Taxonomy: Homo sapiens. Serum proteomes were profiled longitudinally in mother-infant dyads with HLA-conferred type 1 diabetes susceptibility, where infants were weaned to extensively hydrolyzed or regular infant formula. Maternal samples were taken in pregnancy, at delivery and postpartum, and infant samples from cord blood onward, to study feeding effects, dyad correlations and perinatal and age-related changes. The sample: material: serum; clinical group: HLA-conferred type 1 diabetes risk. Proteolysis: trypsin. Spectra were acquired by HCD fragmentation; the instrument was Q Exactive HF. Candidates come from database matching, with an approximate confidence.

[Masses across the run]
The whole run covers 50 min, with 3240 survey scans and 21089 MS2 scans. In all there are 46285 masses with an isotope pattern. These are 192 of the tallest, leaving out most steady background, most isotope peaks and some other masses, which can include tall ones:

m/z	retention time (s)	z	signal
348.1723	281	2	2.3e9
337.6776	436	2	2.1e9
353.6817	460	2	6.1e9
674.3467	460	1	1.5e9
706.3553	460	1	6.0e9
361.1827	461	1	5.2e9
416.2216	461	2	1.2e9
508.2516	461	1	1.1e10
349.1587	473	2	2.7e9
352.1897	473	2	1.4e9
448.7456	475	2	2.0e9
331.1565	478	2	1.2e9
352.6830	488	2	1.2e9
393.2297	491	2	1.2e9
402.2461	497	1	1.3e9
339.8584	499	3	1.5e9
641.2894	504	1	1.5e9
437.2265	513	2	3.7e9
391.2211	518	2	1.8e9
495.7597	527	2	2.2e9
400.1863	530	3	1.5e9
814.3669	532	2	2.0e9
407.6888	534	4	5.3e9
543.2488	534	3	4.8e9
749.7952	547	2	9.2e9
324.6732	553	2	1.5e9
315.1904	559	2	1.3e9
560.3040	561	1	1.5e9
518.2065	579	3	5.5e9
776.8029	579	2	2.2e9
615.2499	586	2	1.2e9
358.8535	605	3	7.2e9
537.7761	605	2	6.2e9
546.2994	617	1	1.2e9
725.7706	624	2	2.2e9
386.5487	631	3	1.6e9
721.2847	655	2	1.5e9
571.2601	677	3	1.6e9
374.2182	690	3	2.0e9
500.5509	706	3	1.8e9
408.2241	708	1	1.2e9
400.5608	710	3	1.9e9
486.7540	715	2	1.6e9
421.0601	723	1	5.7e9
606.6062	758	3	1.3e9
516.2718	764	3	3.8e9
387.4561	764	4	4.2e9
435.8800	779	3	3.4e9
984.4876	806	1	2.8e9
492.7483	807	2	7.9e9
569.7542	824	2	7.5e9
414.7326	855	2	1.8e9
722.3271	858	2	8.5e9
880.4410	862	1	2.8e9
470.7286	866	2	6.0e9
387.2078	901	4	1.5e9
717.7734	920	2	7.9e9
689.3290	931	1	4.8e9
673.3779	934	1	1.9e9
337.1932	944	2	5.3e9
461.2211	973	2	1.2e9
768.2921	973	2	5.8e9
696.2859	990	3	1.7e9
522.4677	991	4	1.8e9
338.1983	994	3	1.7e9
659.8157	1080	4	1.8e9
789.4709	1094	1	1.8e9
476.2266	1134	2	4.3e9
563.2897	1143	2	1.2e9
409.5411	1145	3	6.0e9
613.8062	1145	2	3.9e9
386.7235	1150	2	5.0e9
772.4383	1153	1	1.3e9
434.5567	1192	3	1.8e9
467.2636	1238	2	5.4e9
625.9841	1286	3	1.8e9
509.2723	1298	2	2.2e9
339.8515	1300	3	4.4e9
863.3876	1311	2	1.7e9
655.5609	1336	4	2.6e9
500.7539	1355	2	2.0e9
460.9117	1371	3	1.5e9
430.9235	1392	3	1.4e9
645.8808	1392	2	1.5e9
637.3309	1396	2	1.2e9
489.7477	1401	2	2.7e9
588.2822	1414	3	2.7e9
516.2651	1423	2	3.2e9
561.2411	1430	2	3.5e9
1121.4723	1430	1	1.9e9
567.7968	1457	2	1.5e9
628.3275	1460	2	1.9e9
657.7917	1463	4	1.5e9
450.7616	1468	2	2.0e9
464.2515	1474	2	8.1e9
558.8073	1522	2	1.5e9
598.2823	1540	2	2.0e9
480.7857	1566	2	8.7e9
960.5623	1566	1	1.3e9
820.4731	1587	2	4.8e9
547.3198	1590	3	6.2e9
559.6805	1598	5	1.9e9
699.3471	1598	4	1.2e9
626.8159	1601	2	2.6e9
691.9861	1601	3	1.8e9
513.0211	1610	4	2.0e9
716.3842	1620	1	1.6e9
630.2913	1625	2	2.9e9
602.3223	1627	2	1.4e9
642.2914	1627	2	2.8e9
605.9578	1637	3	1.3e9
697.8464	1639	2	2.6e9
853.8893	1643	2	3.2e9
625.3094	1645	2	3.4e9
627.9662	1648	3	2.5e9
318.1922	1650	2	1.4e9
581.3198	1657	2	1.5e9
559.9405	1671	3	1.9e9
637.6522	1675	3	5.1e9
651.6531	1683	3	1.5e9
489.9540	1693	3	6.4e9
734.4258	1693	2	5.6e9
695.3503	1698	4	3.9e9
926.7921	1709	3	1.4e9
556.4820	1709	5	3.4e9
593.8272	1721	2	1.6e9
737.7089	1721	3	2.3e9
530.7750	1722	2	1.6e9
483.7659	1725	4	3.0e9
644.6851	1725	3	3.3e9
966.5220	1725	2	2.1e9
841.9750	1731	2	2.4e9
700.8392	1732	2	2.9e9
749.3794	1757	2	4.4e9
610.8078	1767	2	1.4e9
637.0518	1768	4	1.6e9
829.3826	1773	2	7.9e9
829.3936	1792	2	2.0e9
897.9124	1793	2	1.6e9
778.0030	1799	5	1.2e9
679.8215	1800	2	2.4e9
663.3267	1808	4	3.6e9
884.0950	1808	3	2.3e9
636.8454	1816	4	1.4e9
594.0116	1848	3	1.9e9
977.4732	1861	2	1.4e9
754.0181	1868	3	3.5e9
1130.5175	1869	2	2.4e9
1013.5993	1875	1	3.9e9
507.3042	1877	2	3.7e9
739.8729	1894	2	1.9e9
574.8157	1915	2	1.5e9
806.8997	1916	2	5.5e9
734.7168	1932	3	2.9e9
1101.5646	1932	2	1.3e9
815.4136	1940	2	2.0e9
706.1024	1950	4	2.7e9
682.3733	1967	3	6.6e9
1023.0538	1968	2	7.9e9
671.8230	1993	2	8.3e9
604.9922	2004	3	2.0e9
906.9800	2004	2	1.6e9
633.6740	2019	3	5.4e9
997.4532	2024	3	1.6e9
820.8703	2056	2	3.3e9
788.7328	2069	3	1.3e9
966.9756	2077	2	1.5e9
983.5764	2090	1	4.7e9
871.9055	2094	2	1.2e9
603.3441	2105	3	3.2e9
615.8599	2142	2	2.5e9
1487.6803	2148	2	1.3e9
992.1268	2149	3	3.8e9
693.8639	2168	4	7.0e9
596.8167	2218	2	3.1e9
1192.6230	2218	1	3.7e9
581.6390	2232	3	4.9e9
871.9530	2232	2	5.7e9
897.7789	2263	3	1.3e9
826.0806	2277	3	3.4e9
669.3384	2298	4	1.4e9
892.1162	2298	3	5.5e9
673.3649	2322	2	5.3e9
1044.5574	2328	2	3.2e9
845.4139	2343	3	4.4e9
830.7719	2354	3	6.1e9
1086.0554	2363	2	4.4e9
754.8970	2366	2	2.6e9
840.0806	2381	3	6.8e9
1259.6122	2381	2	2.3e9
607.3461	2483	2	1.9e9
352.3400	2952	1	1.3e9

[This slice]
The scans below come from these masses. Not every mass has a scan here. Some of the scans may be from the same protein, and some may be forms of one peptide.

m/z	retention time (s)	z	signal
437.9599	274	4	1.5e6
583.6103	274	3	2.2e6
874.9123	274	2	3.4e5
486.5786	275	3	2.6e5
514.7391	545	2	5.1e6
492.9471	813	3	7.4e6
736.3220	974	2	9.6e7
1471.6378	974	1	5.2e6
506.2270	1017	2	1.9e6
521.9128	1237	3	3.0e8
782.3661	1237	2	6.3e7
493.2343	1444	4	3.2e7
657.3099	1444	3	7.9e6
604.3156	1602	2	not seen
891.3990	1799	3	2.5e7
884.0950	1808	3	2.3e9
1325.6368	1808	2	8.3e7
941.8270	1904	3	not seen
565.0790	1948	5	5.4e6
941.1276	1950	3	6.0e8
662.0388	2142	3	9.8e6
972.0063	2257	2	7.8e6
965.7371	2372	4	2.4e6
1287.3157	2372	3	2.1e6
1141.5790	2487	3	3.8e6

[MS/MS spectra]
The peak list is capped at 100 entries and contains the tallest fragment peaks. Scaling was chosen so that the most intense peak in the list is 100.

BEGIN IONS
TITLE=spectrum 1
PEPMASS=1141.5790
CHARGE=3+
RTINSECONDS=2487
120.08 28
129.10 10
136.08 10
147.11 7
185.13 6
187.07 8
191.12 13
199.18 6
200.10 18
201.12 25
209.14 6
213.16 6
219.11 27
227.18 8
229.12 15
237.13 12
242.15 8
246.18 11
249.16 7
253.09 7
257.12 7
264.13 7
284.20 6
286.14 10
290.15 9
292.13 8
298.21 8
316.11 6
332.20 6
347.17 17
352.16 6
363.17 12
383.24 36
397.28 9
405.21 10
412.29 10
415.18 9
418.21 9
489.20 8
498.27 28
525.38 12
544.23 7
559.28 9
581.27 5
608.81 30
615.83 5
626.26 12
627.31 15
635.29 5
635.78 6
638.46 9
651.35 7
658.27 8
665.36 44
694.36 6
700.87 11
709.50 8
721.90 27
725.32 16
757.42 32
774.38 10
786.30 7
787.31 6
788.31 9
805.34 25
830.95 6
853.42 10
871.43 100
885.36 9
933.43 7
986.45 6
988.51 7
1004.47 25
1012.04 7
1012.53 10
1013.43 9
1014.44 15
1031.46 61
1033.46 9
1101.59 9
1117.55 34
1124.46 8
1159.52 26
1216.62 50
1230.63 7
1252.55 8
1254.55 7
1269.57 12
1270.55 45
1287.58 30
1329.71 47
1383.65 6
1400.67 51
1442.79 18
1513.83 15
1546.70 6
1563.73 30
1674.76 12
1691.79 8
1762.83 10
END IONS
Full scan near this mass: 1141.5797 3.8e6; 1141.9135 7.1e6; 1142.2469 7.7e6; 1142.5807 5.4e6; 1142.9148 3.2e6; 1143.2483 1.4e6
Shortlist: {"DLGEENFKALVLIAFAQYLQQC(cam)PFEDHVK": "firm, 99%"}
Protein: Albumin (ALB, P02768)
Explained peaks: 120.08: imm. F, 129.10: y1-H2O, 136.08: imm. Y, 147.11: y1, 185.13: int AL, 187.07: int GE, 191.12: int AF-CO, 199.18: int LI-CO, 200.10: int AQ, 201.12: a2, 209.14: int HV-CO, 213.16: int LV, 219.11: int AF, 227.18: int LI, 229.12: b2, 237.13: int HV, 242.15: int LQ, 246.18: y2, 253.09: int DH, 257.12: int QQ, 264.13: int QY-CO, 284.20: int ALV, 286.14: b3, 290.15: int AFA, 292.13: int QY, 298.21: int LIA, 316.11: int GEE, 332.20: int IAF, 347.17: int FAQ, 352.16: int DHV, 363.17: int AQY, 383.24: y3, 397.28: int ALVL, 405.21: int QYL, 412.29: int KALV, 415.18: b4, 418.21: int AFAQ, 489.20: int PFED, 498.27: y4, 544.23: b5, 559.28: b10++, 608.81: b11++, 626.26: int PFEDH, 627.31: y5, 635.29: y10-H2O++, 635.78: y10-NH3++, 658.27: b6, 665.36: b12++, 721.90: b13++, 725.32: int PFEDHV, 757.42: b14++, 774.38: y6, 788.31: b7-NH3, 805.34: b7, 830.95: b15++, 853.42: y7-H2O, 871.43: y7, 933.43: b8, 1004.47: b9, 1012.04: b18++, 1012.53: b18++ M+1, 1014.44: y8-NH3, 1031.46: y8, 1117.55: b10, 1159.52: y9, 1216.62: b11, 1269.57: y10-H2O, 1270.55: y10-NH3, 1287.58: y10, 1329.71: b12, 1400.67: y11, 1442.79: b13, 1513.83: b14, 1546.70: y12-NH3, 1563.73: y12, 1674.76: y13-NH3, 1691.79: y13, 1762.83: y14

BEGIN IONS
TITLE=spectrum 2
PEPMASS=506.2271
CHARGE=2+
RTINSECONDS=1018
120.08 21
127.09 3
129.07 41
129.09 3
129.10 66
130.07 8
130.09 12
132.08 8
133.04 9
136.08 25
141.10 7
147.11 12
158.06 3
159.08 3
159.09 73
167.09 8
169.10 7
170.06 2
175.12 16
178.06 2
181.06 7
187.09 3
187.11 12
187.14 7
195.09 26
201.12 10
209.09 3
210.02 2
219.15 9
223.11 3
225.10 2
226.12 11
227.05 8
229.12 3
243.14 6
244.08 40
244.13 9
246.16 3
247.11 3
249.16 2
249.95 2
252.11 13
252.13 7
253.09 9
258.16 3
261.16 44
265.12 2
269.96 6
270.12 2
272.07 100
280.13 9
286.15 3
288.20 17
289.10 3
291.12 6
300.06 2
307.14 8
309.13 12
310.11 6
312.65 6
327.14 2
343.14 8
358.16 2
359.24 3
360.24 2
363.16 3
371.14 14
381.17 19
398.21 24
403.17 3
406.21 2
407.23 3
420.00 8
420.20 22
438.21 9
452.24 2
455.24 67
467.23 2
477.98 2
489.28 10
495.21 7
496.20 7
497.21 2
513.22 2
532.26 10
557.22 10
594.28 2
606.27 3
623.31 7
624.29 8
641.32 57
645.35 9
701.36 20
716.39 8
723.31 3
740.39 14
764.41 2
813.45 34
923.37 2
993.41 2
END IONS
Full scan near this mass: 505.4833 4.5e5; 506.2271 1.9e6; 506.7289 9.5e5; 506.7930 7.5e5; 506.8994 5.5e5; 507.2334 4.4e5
Shortlist: {"(pyro)-QC(cam)VWGHNK": "firm, 99%"}
Protein: Peptidase inhibitor 16 (PI16, Q6UXB8)
Explained peaks: 129.10: y1-H2O, 130.09: y1-NH3, 133.04: imm. C(cam), 147.11: y1, 159.09: imm. W, 167.09: int GH-CO, 195.09: int GH, 243.14: y2-H2O, 244.08: a2, 244.13: y2-NH3, 252.11: int HN, 258.16: int VW-CO, 261.16: y2, 272.07: b2, 286.15: int VW, 309.13: int GHN, 312.65: y5-NH3++, 343.14: a3, 371.14: b3, 381.17: int WGH, 398.21: y3, 438.21: y4-NH3, 455.24: y4, 495.21: int WGHN, 557.22: b4, 624.29: y5-NH3, 641.32: y5, 740.39: y6

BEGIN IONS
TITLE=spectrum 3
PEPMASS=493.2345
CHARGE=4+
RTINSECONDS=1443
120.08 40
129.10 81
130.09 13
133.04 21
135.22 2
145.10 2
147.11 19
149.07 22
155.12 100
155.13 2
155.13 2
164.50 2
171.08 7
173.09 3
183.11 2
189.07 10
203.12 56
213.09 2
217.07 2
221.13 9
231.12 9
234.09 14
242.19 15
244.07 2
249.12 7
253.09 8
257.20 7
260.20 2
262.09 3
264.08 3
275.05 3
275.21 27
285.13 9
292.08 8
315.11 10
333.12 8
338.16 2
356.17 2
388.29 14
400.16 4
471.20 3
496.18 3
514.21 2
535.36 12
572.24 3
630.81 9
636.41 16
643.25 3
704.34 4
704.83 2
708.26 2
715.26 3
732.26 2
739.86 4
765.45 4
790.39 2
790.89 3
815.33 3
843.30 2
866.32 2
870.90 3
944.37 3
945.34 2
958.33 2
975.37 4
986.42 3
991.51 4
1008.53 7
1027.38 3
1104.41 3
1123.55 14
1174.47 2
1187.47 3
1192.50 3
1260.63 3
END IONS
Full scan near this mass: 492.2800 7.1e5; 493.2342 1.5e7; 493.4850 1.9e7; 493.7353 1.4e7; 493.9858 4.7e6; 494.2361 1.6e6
Shortlist: {"VMC(cam)TAFHDNEETFLKK": "firm, 99%"}
Protein: Albumin (ALB, P02768)
Explained peaks: 120.08: imm. F, 129.10: y1-H2O, 130.09: y1-NH3, 133.04: imm. C(cam), 147.11: y1, 203.12: a2, 231.12: b2, 257.20: y2-H2O, 275.21: y2, 315.11: int C(cam)TA-H2O, 333.12: int C(cam)TA, 356.17: int AFH, 388.29: y3, 400.16: int FHD, 471.20: int AFHD, 496.18: int HDNE, 514.21: int FHDN, 535.36: y4, 630.81: y10++, 636.41: y5, 704.34: y11++, 739.86: y12++, 765.45: y6, 790.39: y13++, 790.89: y13++ M+1, 944.37: b8-H2O, 991.51: y8-NH3, 1008.53: y8, 1123.55: y9, 1187.47: b10-H2O, 1260.63: y10

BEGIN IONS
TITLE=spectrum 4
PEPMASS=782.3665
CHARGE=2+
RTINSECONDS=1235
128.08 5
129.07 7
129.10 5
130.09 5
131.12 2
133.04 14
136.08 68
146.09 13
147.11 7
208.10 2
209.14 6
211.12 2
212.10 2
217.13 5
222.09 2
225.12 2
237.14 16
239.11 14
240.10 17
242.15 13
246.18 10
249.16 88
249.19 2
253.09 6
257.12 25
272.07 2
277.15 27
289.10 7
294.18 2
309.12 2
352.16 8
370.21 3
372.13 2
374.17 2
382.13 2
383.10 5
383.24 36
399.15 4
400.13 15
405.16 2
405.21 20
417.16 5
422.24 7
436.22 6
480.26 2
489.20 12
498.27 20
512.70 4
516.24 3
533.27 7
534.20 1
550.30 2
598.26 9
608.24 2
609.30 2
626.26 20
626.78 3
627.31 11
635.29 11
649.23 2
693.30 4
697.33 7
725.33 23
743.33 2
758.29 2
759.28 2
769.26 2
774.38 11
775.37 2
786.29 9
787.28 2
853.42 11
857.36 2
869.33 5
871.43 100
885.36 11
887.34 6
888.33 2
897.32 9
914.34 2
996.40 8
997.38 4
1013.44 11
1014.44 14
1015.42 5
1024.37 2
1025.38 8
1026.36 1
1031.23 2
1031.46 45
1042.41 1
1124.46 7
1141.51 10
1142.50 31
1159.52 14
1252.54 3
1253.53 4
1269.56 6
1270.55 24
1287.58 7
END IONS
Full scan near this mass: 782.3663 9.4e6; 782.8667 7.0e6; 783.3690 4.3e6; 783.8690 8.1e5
Compared with scan 1, the neutral mass is about 1859.00 Da lighter. The peaks in common include that scan's y3, y4, y5, y6, y7, y8, y9 and y10.
Shortlist: {"YLQQC(cam)PFEDHVK": "firm, 99%"}
Protein: Albumin (ALB, P02768)
Explained peaks: 129.10: y1-H2O, 130.09: y1-NH3, 133.04: imm. C(cam), 136.08: imm. Y, 147.11: y1, 209.14: int HV-CO, 237.14: int HV, 242.15: int LQ, 246.18: y2, 249.16: a2, 253.09: int DH, 257.12: int QQ, 277.15: b2, 289.10: int QC(cam), 352.16: int DHV, 370.21: int LQQ, 374.17: int PFE, 382.13: int EDH, 383.24: y3, 405.16: int C(cam)PF, 405.21: b3, 417.16: int QQC(cam), 436.22: y7++, 480.26: y4-H2O, 489.20: int PFED, 498.27: y4, 516.24: y8++, 533.27: b4, 534.20: int C(cam)PFE, 609.30: y5-H2O, 626.26: int PFEDH, 627.31: y5, 635.29: y10-H2O++, 693.30: b5, 725.33: int PFEDHV, 774.38: y6, 853.42: y7-H2O, 871.43: y7, 1014.44: y8-NH3, 1031.46: y8, 1141.51: y9-H2O, 1142.50: y9-NH3, 1159.52: y9, 1269.56: y10-H2O, 1270.55: y10-NH3, 1287.58: y10

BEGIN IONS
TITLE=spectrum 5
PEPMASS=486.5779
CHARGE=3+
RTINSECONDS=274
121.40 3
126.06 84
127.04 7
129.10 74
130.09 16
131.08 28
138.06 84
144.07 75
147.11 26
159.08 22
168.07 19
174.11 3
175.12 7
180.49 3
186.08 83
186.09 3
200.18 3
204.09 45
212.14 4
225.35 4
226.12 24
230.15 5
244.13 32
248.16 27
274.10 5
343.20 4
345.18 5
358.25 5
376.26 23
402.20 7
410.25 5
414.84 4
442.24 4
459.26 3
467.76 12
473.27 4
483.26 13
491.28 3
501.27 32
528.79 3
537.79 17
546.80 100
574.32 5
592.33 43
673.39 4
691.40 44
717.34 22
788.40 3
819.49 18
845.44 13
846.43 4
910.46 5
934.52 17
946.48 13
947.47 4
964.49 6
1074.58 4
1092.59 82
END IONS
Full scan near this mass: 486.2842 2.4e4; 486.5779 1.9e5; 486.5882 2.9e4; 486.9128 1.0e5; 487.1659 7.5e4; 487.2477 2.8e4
Shortlist: {"SADKVTDKTK plus O-linked sugar of composition HexNAc1Hex1 (+365.132 Da), site not determined": "good, 90%"}
Protein: Peptidase inhibitor 16 (PI16, Q6UXB8)
Explained peaks: 129.10: y1-H2O, 130.09: y1-NH3, 131.08: a2, 138.06: oxonium HexNAc fragment, 144.07: oxonium HexNAc fragment, 147.11: y1, 159.08: b2, 168.07: oxonium HexNAc-2H2O, 186.08: oxonium HexNAc-H2O, 204.09: oxonium HexNAc, 230.15: y2-H2O, 244.13: int DK, 248.16: y2, 274.10: b3, 345.18: int TDK, 358.25: y3-H2O, 376.26: y3, 402.20: b4, 410.25: y7++, 459.26: y8-NH3++, 467.76: y8++, 473.27: y4-H2O, 483.26: b5-H2O, 491.28: y4, 501.27: b5, 546.80: Y0++, 574.32: y5-H2O, 592.33: y5, 673.39: y6-H2O, 691.40: y6, 717.34: b7, 819.49: y7, 845.44: b8, 934.52: y8, 946.48: b9, 1092.59: Y0

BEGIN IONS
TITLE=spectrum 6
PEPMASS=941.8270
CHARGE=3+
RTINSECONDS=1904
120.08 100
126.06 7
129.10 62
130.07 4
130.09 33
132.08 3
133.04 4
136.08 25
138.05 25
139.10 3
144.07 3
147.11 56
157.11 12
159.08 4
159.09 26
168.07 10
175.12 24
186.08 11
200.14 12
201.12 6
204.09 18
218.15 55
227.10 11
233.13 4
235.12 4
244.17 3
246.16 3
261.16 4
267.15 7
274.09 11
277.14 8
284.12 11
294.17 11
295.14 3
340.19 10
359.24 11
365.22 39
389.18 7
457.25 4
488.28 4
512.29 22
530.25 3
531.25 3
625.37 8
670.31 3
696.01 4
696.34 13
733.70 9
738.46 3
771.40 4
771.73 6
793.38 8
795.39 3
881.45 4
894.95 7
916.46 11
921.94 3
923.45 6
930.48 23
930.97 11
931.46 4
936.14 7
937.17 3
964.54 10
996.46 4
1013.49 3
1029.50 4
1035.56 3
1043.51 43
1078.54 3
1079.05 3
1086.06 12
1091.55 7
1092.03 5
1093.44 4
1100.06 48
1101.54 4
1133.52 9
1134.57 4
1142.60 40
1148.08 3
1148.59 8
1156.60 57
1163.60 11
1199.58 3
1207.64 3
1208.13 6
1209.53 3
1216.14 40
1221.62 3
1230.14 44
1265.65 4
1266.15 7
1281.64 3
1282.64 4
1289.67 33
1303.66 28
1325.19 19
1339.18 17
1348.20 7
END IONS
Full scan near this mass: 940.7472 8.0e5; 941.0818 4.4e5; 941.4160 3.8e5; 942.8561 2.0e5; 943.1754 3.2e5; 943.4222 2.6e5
Shortlist: {"YLYEIARRHP(ox)YFYAPELLFFAK": "speculative, 20%", "YLYEIARRH(ox)PYFYAPELLFFAK": "speculative, 15%"}
The fragments leave the site open.
Protein: Albumin (ALB, P02768), if the peptide is right
Explained peaks (top candidate): 120.08: imm. F, 129.10: y1-H2O, 130.09: y1-NH3, 136.08: imm. Y, 147.11: y1, 200.14: y2-H2O, 201.12: y2-NH3, 218.15: y2, 227.10: int PE, 261.16: int LF, 267.15: int FF-CO, 294.17: int RH, 295.14: int FF, 340.19: int PEL, 365.22: y3, 512.29: y4, 625.37: y5, 738.46: y6, 894.95: b13++, 930.48: b14++, 936.14: precursor-NH3+++, 964.54: y8, 1043.51: b16++, 1091.55: b17-NH3++, 1100.06: b17++, 1148.08: b18-NH3++, 1148.59: b18-NH3++ M+1, 1156.60: b18++, 1221.62: b19-NH3++, 1230.14: b19++, 1265.65: y20-NH3++, 1266.15: y20-NH3++ M+1, 1303.66: b20++, 1339.18: b21++

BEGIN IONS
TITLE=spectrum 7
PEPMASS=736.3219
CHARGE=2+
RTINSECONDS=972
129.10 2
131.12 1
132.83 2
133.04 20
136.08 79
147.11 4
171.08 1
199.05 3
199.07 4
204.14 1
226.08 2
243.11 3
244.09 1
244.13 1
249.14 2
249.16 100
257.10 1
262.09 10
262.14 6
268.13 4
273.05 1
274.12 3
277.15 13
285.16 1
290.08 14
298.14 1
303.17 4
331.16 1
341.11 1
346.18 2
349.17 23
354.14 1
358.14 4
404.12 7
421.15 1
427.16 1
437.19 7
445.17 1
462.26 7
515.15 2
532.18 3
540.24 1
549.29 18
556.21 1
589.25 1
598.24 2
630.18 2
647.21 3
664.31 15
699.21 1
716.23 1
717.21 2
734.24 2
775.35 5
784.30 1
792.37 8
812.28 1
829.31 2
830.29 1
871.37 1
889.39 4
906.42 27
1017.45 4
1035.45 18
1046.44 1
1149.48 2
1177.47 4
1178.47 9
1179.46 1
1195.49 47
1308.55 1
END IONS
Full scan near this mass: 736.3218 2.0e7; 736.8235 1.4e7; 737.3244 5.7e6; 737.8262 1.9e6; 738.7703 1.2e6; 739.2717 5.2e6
Shortlist: {"YIC(cam)ENQDSISS(fo)K": "good, 90%"}
Protein: Albumin (ALB, P02768)
Explained peaks: 129.10: y1-H2O, 133.04: imm. C(cam), 136.08: imm. Y, 147.11: y1, 226.08: int EN-H2O, 243.11: int NQ, 244.09: int EN, 244.13: y2-H2O, 249.16: a2, 262.09: int C(cam)E-CO, 262.14: y2, 274.12: int IC(cam), 277.15: b2, 290.08: int C(cam)E, 331.16: y3-H2O, 349.17: y3, 358.14: int NQD, 404.12: int C(cam)EN, 437.19: b3, 445.17: int NQDS, 462.26: y4, 532.18: int C(cam)ENQ, 549.29: y5, 589.25: y10-H2O++, 598.24: y10++, 664.31: y6, 775.35: y7-NH3, 792.37: y7, 889.39: y8-NH3, 906.42: y8, 1017.45: y9-H2O, 1035.45: y9, 1177.47: y10-H2O, 1178.47: y10-NH3, 1195.49: y10

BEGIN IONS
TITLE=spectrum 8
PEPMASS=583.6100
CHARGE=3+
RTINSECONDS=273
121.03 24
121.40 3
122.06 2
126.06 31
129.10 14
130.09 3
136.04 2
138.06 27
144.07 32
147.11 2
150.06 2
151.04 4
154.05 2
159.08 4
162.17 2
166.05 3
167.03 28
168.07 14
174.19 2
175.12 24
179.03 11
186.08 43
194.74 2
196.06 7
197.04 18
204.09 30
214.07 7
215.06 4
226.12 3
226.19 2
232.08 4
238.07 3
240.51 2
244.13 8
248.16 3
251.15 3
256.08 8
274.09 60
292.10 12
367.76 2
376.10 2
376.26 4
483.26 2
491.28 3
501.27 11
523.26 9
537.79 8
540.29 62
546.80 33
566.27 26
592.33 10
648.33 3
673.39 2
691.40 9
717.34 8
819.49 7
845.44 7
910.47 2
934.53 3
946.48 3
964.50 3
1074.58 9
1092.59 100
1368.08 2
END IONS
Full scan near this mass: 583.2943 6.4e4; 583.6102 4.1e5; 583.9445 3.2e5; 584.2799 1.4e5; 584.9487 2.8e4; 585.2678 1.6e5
Shortlist: {"SADKVTDKTK + O-linked sugar of composition HexNAc1Hex1NeuAc1 (+656.228 Da) (site open)": "good, 90%"}
Protein: Peptidase inhibitor 16 (PI16, Q6UXB8)
Explained peaks: 129.10: y1-H2O, 130.09: y1-NH3, 138.06: oxonium HexNAc fragment, 144.07: oxonium HexNAc fragment, 147.11: y1, 159.08: b2, 168.07: oxonium HexNAc-2H2O, 186.08: oxonium HexNAc-H2O, 204.09: oxonium HexNAc, 244.13: int DK, 248.16: y2, 274.09: oxonium NeuAc-H2O, 292.10: oxonium NeuAc, 376.26: y3, 483.26: b5-H2O, 491.28: y4, 501.27: b5, 546.80: Y0++, 592.33: y5, 648.33: Y1++, 673.39: y6-H2O, 691.40: y6, 717.34: b7, 819.49: y7, 845.44: b8, 934.53: y8, 946.48: b9, 1092.59: Y0

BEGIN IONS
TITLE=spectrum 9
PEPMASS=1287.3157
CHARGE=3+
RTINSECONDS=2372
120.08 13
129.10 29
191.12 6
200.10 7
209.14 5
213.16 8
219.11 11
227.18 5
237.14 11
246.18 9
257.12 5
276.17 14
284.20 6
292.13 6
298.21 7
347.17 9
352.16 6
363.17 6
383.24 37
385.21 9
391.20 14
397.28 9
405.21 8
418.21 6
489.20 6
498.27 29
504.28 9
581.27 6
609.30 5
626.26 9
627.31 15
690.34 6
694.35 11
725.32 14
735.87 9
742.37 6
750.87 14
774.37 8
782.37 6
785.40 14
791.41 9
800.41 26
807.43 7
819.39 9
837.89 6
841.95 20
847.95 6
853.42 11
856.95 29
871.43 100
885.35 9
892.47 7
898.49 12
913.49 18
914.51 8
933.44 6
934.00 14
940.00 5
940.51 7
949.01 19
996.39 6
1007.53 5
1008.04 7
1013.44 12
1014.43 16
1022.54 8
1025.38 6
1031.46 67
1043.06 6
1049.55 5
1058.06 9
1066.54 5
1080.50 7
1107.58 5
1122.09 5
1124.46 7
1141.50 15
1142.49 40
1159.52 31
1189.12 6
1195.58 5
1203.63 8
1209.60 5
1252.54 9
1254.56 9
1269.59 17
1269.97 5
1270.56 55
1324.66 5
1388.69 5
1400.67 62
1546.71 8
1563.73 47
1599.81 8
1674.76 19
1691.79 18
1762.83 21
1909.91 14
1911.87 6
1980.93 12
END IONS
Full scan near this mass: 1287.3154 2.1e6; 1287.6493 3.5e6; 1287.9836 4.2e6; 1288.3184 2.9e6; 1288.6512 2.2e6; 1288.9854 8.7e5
Relative to scan 1, the neutral mass is about 437.21 Da heavier. Recurring here: scan 1's y5, y7, y8, y9, y11, y12, y13 and y14. Moved by the same mass, divided by the ion's charge: scan 1's b13++ to 940.51 (b15++ here), b15++ to 1049.55 (b17++ here).
Shortlist: {"FKDLGEENFK(hex)ALVLIAFAQYLQQC(cam)PFEDHVK": "good, 90%"}
Protein: Albumin (ALB, P02768)
Explained peaks: 120.08: imm. F, 129.10: y1-H2O, 191.12: int AF-CO, 200.10: int AQ, 209.14: int HV-CO, 213.16: int LV, 219.11: int AF, 227.18: int LI, 237.14: int HV, 246.18: y2, 257.12: int QQ, 276.17: b2, 284.20: int ALV, 292.13: int QY, 298.21: int LIA, 347.17: int FAQ, 352.16: int DHV, 363.17: int AQY, 383.24: y3, 391.20: b3, 397.28: int ALVL, 405.21: int QYL, 418.21: int AFAQ, 489.20: int PFED, 498.27: y4, 504.28: b4, 609.30: y5-H2O, 626.26: int PFEDH, 627.31: y5, 690.34: b6, 725.32: int PFEDHV, 782.37: y12++, 819.39: b7, 837.89: y13-NH3++, 853.42: y7-H2O, 871.43: y7, 940.51: b15++, 1014.43: y8-NH3, 1031.46: y8, 1049.55: b17++, 1080.50: b9, 1141.50: y9-H2O, 1142.49: y9-NH3, 1159.52: y9, 1270.56: y10-NH3, 1400.67: y11, 1546.71: y12-NH3, 1563.73: y12, 1674.76: y13-NH3, 1691.79: y13, 1762.83: y14, 1980.93: y16

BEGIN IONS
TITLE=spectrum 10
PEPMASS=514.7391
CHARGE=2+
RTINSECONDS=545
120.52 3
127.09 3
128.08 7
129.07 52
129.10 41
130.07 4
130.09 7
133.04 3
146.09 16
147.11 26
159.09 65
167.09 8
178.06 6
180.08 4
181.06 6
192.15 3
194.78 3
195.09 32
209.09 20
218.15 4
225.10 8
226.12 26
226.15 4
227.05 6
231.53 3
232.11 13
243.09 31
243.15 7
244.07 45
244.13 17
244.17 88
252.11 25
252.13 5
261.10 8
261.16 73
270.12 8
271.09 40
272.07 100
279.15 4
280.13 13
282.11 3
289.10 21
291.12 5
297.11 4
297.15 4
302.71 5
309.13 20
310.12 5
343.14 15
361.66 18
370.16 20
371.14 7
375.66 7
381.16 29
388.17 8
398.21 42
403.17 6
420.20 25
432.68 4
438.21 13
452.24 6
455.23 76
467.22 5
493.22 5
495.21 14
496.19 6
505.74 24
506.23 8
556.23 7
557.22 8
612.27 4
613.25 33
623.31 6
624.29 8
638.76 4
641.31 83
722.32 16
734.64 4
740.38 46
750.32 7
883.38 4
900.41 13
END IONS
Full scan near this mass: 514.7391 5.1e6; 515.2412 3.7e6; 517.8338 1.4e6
Compared with scan 2, this peptide measures about 17.02 Da heavier. The peaks in common include that scan's y1, y2, y3, y4, y5 and y6. Moved by the same mass: scan 2's b2 to 289.10, b3 to 388.17.
Shortlist: {"QC(cam)VWGHNK": "firm, 99%"}
Protein: Peptidase inhibitor 16 (PI16, Q6UXB8)
Explained peaks: 129.10: y1-H2O, 130.09: y1-NH3, 133.04: imm. C(cam), 147.11: y1, 159.09: imm. W, 167.09: int GH-CO, 195.09: int GH, 243.15: y2-H2O, 244.13: y2-NH3, 252.11: int HN, 261.10: a2, 261.16: y2, 271.09: b2-H2O, 272.07: b2-NH3, 289.10: b2, 309.13: int GHN, 370.16: b3-H2O, 371.14: b3-NH3, 375.66: b6-H2O++, 381.16: int WGH, 388.17: b3, 398.21: y3, 432.68: b7-H2O++, 438.21: y4-NH3, 455.23: y4, 495.21: int WGHN, 505.74: precursor-H2O++, 506.23: precursor-NH3++, 556.23: b4-H2O, 557.22: b4-NH3, 613.25: b5-H2O, 624.29: y5-NH3, 641.31: y5, 740.38: y6, 750.32: b6-H2O, 900.41: y7

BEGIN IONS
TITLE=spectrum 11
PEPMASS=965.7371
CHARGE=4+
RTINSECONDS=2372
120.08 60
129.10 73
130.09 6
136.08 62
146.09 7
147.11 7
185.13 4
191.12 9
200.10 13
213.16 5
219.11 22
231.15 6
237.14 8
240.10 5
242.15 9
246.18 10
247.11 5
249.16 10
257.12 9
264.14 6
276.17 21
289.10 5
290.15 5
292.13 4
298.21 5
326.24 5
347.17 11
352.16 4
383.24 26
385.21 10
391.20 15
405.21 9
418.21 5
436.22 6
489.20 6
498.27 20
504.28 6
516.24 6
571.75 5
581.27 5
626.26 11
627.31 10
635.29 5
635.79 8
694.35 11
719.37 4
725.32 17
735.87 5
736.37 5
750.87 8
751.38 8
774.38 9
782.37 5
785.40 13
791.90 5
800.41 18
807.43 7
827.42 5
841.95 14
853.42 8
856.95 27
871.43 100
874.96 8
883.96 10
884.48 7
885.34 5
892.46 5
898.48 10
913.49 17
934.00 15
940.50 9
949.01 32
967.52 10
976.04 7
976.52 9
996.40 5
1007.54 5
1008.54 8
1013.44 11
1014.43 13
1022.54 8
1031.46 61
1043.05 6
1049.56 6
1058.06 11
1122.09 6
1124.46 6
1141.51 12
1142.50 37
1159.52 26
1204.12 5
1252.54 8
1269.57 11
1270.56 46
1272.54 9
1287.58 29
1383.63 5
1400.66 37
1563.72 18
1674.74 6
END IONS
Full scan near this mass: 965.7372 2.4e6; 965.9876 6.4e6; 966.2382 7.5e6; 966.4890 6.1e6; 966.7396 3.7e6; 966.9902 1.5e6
Same neutral mass as scan 9, in a different charge state and at about the same time. The peaks in common include that scan's y4, y5, y7, y8, y9, y11, y12 and y12++.
Shortlist: {"FKDLGEENFK(hex)ALVLIAFAQYLQQC(cam)PFEDHVK": "fair, 65%"}
Protein: Albumin (ALB, P02768), if the peptide is right
Explained peaks: 120.08: imm. F, 129.10: y1-H2O, 130.09: y1-NH3, 136.08: imm. Y, 147.11: y1, 185.13: int AL, 191.12: int AF-CO, 200.10: int AQ, 213.16: int LV, 219.11: int AF, 237.14: int HV, 242.15: int LQ, 246.18: y2, 257.12: int QQ, 264.14: int QY-CO, 276.17: b2, 289.10: int QC(cam), 290.15: int AFA, 292.13: int QY, 298.21: int LIA, 326.24: int LVL, 347.17: int FAQ, 352.16: int DHV, 383.24: y3, 391.20: b3, 405.21: int QYL, 418.21: int AFAQ, 436.22: y7++, 489.20: int PFED, 498.27: y4, 504.28: b4, 516.24: y8++, 571.75: y9-NH3++, 626.26: int PFEDH, 627.31: y5, 635.29: y10-H2O++, 635.79: y10-NH3++, 725.32: int PFEDHV, 736.37: y18+++, 774.38: y6, 782.37: y12++, 827.42: b13++, 853.42: y7-H2O, 871.43: y7, 874.96: b14-H2O++, 883.96: b14++, 940.50: b15++, 967.52: b16-NH3++, 976.04: b16++, 976.52: y23+++, 1013.44: y8-H2O, 1014.43: y8-NH3, 1031.46: y8, 1049.56: b17++, 1141.51: y9-H2O, 1142.50: y9-NH3, 1159.52: y9, 1269.57: y10-H2O, 1270.56: y10-NH3, 1287.58: y10, 1383.63: y11-NH3, 1400.66: y11, 1563.72: y12, 1674.74: y13-NH3

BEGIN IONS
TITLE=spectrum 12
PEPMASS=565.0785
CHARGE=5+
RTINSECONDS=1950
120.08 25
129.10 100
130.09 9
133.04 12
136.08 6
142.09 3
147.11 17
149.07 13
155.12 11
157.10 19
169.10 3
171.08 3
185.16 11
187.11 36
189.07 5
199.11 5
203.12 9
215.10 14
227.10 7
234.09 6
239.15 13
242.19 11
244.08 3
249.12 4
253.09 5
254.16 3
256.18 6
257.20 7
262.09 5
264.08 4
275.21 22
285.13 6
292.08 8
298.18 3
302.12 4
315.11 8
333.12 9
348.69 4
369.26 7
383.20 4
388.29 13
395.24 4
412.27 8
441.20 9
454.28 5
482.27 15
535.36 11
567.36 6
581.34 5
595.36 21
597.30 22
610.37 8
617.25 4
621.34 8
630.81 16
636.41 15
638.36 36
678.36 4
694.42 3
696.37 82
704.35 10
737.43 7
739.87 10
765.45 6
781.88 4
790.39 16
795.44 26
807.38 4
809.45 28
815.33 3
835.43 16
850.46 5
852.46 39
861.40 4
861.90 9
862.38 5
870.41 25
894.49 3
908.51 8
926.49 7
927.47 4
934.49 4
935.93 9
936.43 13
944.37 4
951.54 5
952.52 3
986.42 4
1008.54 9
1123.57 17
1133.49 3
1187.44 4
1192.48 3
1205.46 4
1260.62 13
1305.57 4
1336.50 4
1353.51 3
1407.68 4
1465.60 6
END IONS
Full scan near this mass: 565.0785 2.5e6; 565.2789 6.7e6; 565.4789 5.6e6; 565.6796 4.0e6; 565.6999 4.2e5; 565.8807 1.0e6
Relative to scan 3, this peptide measures about 851.45 Da heavier. The peaks in common include that scan's y6, y8, y9, y10, y10++, y11++, y12++ and y13++.
Shortlist: {"(carb)-LVRPEVDVMC(cam)TAFHDNEETFLKK": "good, 90%"}
Protein: Albumin (ALB, P02768)
Explained peaks: 120.08: imm. F, 129.10: a1, 130.09: y1-NH3, 133.04: imm. C(cam), 147.11: y1, 157.10: b1, 187.11: int VD-CO, 199.11: int PE-CO, 215.10: int VD, 227.10: int PE, 234.09: int C(cam)T-CO, 242.19: int LK, 244.08: int C(cam)T-H2O, 249.12: int TF, 253.09: int HD, 254.16: int RP, 256.18: int VR, 257.20: y2-H2O, 262.09: int C(cam)T, 264.08: int MC(cam)-CO, 275.21: y2, 285.13: int FH, 292.08: int MC(cam), 315.11: int C(cam)TA-H2O, 333.12: int C(cam)TA, 383.20: int RPE, 388.29: y3, 395.24: b3-NH3, 412.27: b3, 441.20: int PEVD, 482.27: int VRPE, 535.36: y4, 610.37: a5, 621.34: b5-NH3, 630.81: y10++, 636.41: y5, 638.36: b5, 704.35: y11++, 737.43: b6, 739.87: y12++, 765.45: y6, 781.88: y13-NH3++, 790.39: y13++, 835.43: b7-NH3, 852.46: b7, 861.40: y14-H2O++, 861.90: y14-NH3++, 870.41: y14++, 894.49: y7, 934.49: b8-NH3, 935.93: y15++, 936.43: y15++ M+1, 1008.54: y8, 1123.57: y9, 1260.62: y10, 1407.68: y11

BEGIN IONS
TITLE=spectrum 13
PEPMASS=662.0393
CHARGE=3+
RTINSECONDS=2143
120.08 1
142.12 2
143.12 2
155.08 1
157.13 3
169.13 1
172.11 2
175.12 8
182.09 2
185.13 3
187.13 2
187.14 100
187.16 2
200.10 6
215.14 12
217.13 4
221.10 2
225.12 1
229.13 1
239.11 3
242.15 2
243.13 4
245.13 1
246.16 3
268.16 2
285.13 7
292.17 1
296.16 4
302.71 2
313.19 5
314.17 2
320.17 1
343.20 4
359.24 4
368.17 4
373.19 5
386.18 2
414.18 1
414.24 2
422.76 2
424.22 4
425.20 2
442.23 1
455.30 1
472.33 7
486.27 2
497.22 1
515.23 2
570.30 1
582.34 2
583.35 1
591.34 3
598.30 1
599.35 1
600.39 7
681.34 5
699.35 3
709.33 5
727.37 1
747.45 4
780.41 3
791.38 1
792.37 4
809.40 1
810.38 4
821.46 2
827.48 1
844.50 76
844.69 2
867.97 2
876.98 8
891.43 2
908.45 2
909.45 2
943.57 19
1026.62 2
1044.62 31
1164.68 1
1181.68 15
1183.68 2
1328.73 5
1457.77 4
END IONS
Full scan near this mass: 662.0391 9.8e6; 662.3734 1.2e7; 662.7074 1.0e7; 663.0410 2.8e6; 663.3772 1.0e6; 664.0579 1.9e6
Shortlist: {"TLQALEFHTVPFQLLAR": "firm, 99%"}
Protein: Galectin-3-binding protein (LGALS3BP, Q08380)
Explained peaks: 120.08: imm. F, 157.13: int AL-CO, 172.11: int QA-CO, 175.12: y1, 185.13: int AL, 187.14: a2, 200.10: int QA, 215.14: b2, 217.13: int PF-CO, 221.10: int HT-H2O, 225.12: int LE-H2O, 229.13: y2-NH3, 239.11: int HT, 242.15: int LQ, 243.13: int LE, 245.13: int PF, 246.16: y2, 285.13: int FH, 296.16: int ALE-H2O, 313.19: int LQA, 314.17: int ALE, 343.20: b3, 359.24: y3, 368.17: int FHT-H2O, 373.19: int PFQ, 386.18: int FHT, 414.18: int EFH, 414.24: b4, 422.76: y7++, 442.23: int QALE, 455.30: y4-NH3, 472.33: y4, 486.27: int PFQL, 515.23: int EFHT, 582.34: y10-H2O++, 591.34: y10++, 599.35: int PFQLL, 600.39: y5, 747.45: y6, 821.46: y14++, 827.48: y7-NH3, 844.50: y7, 876.98: y15-NH3++, 943.57: y8, 1026.62: y9-H2O, 1044.62: y9, 1181.68: y10, 1328.73: y11

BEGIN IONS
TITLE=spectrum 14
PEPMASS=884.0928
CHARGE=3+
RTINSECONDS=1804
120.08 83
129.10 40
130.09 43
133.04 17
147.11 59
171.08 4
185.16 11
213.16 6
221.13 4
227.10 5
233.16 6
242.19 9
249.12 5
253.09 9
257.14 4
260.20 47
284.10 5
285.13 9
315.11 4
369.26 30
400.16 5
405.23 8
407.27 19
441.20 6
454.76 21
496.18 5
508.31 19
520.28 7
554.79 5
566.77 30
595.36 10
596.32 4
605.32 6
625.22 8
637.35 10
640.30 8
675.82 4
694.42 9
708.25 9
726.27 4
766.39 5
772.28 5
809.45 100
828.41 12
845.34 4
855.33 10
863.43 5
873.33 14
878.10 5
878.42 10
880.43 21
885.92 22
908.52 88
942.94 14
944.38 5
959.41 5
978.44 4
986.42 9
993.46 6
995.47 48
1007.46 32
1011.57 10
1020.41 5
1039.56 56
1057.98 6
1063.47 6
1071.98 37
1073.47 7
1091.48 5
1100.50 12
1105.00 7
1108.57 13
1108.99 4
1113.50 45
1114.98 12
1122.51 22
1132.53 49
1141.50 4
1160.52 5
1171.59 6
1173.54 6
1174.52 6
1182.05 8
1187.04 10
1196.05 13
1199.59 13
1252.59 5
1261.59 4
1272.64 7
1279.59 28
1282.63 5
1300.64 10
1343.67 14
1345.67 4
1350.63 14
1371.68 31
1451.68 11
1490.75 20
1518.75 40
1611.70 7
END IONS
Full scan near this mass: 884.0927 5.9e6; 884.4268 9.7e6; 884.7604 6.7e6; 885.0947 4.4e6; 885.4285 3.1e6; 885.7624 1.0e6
Shortlist: {"LVRPEVDVMC(cam)TAFHDNEETFLK": "firm, 99%"}
Protein: Albumin (ALB, P02768)
Explained peaks: 120.08: imm. F, 129.10: y1-H2O, 130.09: y1-NH3, 133.04: imm. C(cam), 147.11: y1, 185.16: a2, 213.16: b2, 221.13: int TF-CO, 227.10: int PE, 242.19: y2-H2O, 249.12: int TF, 253.09: int HD, 257.14: int FH-CO, 260.20: y2, 285.13: int FH, 369.26: b3, 400.16: int FHD, 405.23: b7++, 407.27: y3, 441.20: int PEVD, 454.76: b8++, 496.18: int HDNE, 508.31: y4, 520.28: b9++, 566.77: y9++, 595.36: b5, 637.35: y5, 640.30: y10++, 675.82: y11++, 694.42: b6, 766.39: y6, 809.45: b7, 828.41: b14++, 878.42: precursor-NH3+++, 880.43: y7, 885.92: b15++, 908.52: b8, 942.94: b16++, 978.44: y8-NH3, 995.47: y8, 1007.46: b17++, 1011.57: a9, 1039.56: b9, 1063.47: b18-NH3++, 1071.98: b18++, 1113.50: b19-H2O++, 1122.51: b19++, 1132.53: y9, 1141.50: y19++, 1171.59: a10, 1187.04: b20-H2O++, 1196.05: b20++, 1199.59: b10, 1252.59: b21++, 1261.59: y10-H2O, 1272.64: a11, 1279.59: y10, 1282.63: b11-H2O, 1300.64: b11, 1343.67: a12, 1350.63: y11, 1371.68: b12, 1451.68: y12, 1490.75: a13, 1518.75: b13, 1611.70: y13

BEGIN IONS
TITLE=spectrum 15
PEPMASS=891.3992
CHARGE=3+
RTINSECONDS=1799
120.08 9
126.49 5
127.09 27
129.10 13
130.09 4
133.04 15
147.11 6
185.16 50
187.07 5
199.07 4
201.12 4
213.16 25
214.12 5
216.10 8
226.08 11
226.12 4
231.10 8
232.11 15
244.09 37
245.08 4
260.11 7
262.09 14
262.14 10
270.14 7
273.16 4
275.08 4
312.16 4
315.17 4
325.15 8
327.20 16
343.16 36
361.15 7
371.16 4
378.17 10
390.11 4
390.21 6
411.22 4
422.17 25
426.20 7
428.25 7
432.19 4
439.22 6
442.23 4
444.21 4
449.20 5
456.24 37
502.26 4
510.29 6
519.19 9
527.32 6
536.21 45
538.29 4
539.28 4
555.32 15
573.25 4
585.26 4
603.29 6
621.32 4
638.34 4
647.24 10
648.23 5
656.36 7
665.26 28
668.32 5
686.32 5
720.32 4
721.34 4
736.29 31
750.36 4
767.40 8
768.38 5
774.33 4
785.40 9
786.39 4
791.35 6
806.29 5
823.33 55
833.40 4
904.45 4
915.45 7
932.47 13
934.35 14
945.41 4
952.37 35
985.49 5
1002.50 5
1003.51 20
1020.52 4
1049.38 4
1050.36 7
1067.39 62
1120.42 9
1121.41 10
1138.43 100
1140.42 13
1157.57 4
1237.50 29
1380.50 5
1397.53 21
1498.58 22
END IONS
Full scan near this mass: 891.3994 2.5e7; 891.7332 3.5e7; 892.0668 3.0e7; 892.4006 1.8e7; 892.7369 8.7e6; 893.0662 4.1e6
Shortlist: no peptide assigned

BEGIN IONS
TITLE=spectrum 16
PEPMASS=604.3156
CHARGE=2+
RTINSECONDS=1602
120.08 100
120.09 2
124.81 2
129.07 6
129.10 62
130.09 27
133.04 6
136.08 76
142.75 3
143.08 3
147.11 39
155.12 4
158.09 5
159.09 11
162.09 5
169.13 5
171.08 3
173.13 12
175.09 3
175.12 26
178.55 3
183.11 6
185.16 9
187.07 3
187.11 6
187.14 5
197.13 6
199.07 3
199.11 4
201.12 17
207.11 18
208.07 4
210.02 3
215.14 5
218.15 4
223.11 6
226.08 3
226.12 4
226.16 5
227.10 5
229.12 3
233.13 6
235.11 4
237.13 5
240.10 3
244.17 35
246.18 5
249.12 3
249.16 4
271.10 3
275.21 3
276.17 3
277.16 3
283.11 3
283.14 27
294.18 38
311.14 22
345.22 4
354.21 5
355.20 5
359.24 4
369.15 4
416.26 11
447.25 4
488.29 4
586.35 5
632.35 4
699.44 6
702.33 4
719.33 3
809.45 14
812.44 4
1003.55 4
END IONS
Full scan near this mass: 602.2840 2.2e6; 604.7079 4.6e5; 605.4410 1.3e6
Shortlist: none found

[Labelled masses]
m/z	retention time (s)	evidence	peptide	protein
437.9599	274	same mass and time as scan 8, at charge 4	SADKVTDKTK + O-linked sugar of composition HexNAc1Hex1NeuAc1 (+656.228 Da) (site open)	PI16
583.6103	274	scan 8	SADKVTDKTK with O-linked sugar of composition HexNAc1Hex1NeuAc1 (+656.228 Da); the site is not settled	PI16
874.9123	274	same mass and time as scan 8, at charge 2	SADKVTDKTK with O-linked sugar of composition HexNAc1Hex1NeuAc1 (+656.228 Da); the site is not settled	PI16
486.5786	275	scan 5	SADKVTDKTK and O-linked sugar of composition HexNAc1Hex1 (+365.132 Da), position not fixed by the fragments	PI16
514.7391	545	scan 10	QC(cam)VWGHNK	PI16
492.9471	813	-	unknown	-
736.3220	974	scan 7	YIC(cam)ENQDSISS(fo)K	ALB
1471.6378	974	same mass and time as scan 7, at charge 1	YIC(cam)ENQDSISS(fo)K	ALB
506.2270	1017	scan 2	(pyro)-QC(cam)VWGHNK	PI16
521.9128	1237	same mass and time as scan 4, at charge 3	YLQQC(cam)PFEDHVK	ALB
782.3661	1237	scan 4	YLQQC(cam)PFEDHVK	ALB
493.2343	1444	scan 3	VMC(cam)TAFHDNEETFLKK	ALB
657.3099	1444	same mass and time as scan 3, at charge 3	VMC(cam)TAFHDNEETFLKK	ALB
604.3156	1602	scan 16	unknown	-
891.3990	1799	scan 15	unknown	-
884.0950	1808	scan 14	LVRPEVDVMC(cam)TAFHDNEETFLK	ALB
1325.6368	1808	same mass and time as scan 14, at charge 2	LVRPEVDVMC(cam)TAFHDNEETFLK	ALB
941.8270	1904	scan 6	YLYEIARRHP(ox)YFYAPELLFFAK (only a guess)	ALB, if the peptide is right
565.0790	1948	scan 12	(carb)-LVRPEVDVMC(cam)TAFHDNEETFLKK	ALB
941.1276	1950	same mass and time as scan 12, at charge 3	(carb)-LVRPEVDVMC(cam)TAFHDNEETFLKK	ALB
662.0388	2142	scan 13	TLQALEFHTVPFQLLAR	LGALS3BP
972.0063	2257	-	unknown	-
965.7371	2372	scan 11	FKDLGEENFK(hex)ALVLIAFAQYLQQC(cam)PFEDHVK (uncertain)	ALB, if the peptide is right
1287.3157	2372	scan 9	FKDLGEENFK(hex)ALVLIAFAQYLQQC(cam)PFEDHVK	ALB
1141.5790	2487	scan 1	DLGEENFKALVLIAFAQYLQQC(cam)PFEDHVK	ALB

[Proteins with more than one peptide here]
- Scans 1, 3, 4, 7, 9, 12 and 14: 7 peptides of Albumin (ALB, P02768). These scans cover residues 35-65, 139-161 and 287-298 of its 609 residues. Scans 6 and 11 may belong here too.
- Scans 2, 5, 8 and 10: 2 peptides of Peptidase inhibitor 16 (PI16, Q6UXB8). These scans cover residues 73-80 and 318-327 of its 463 residues.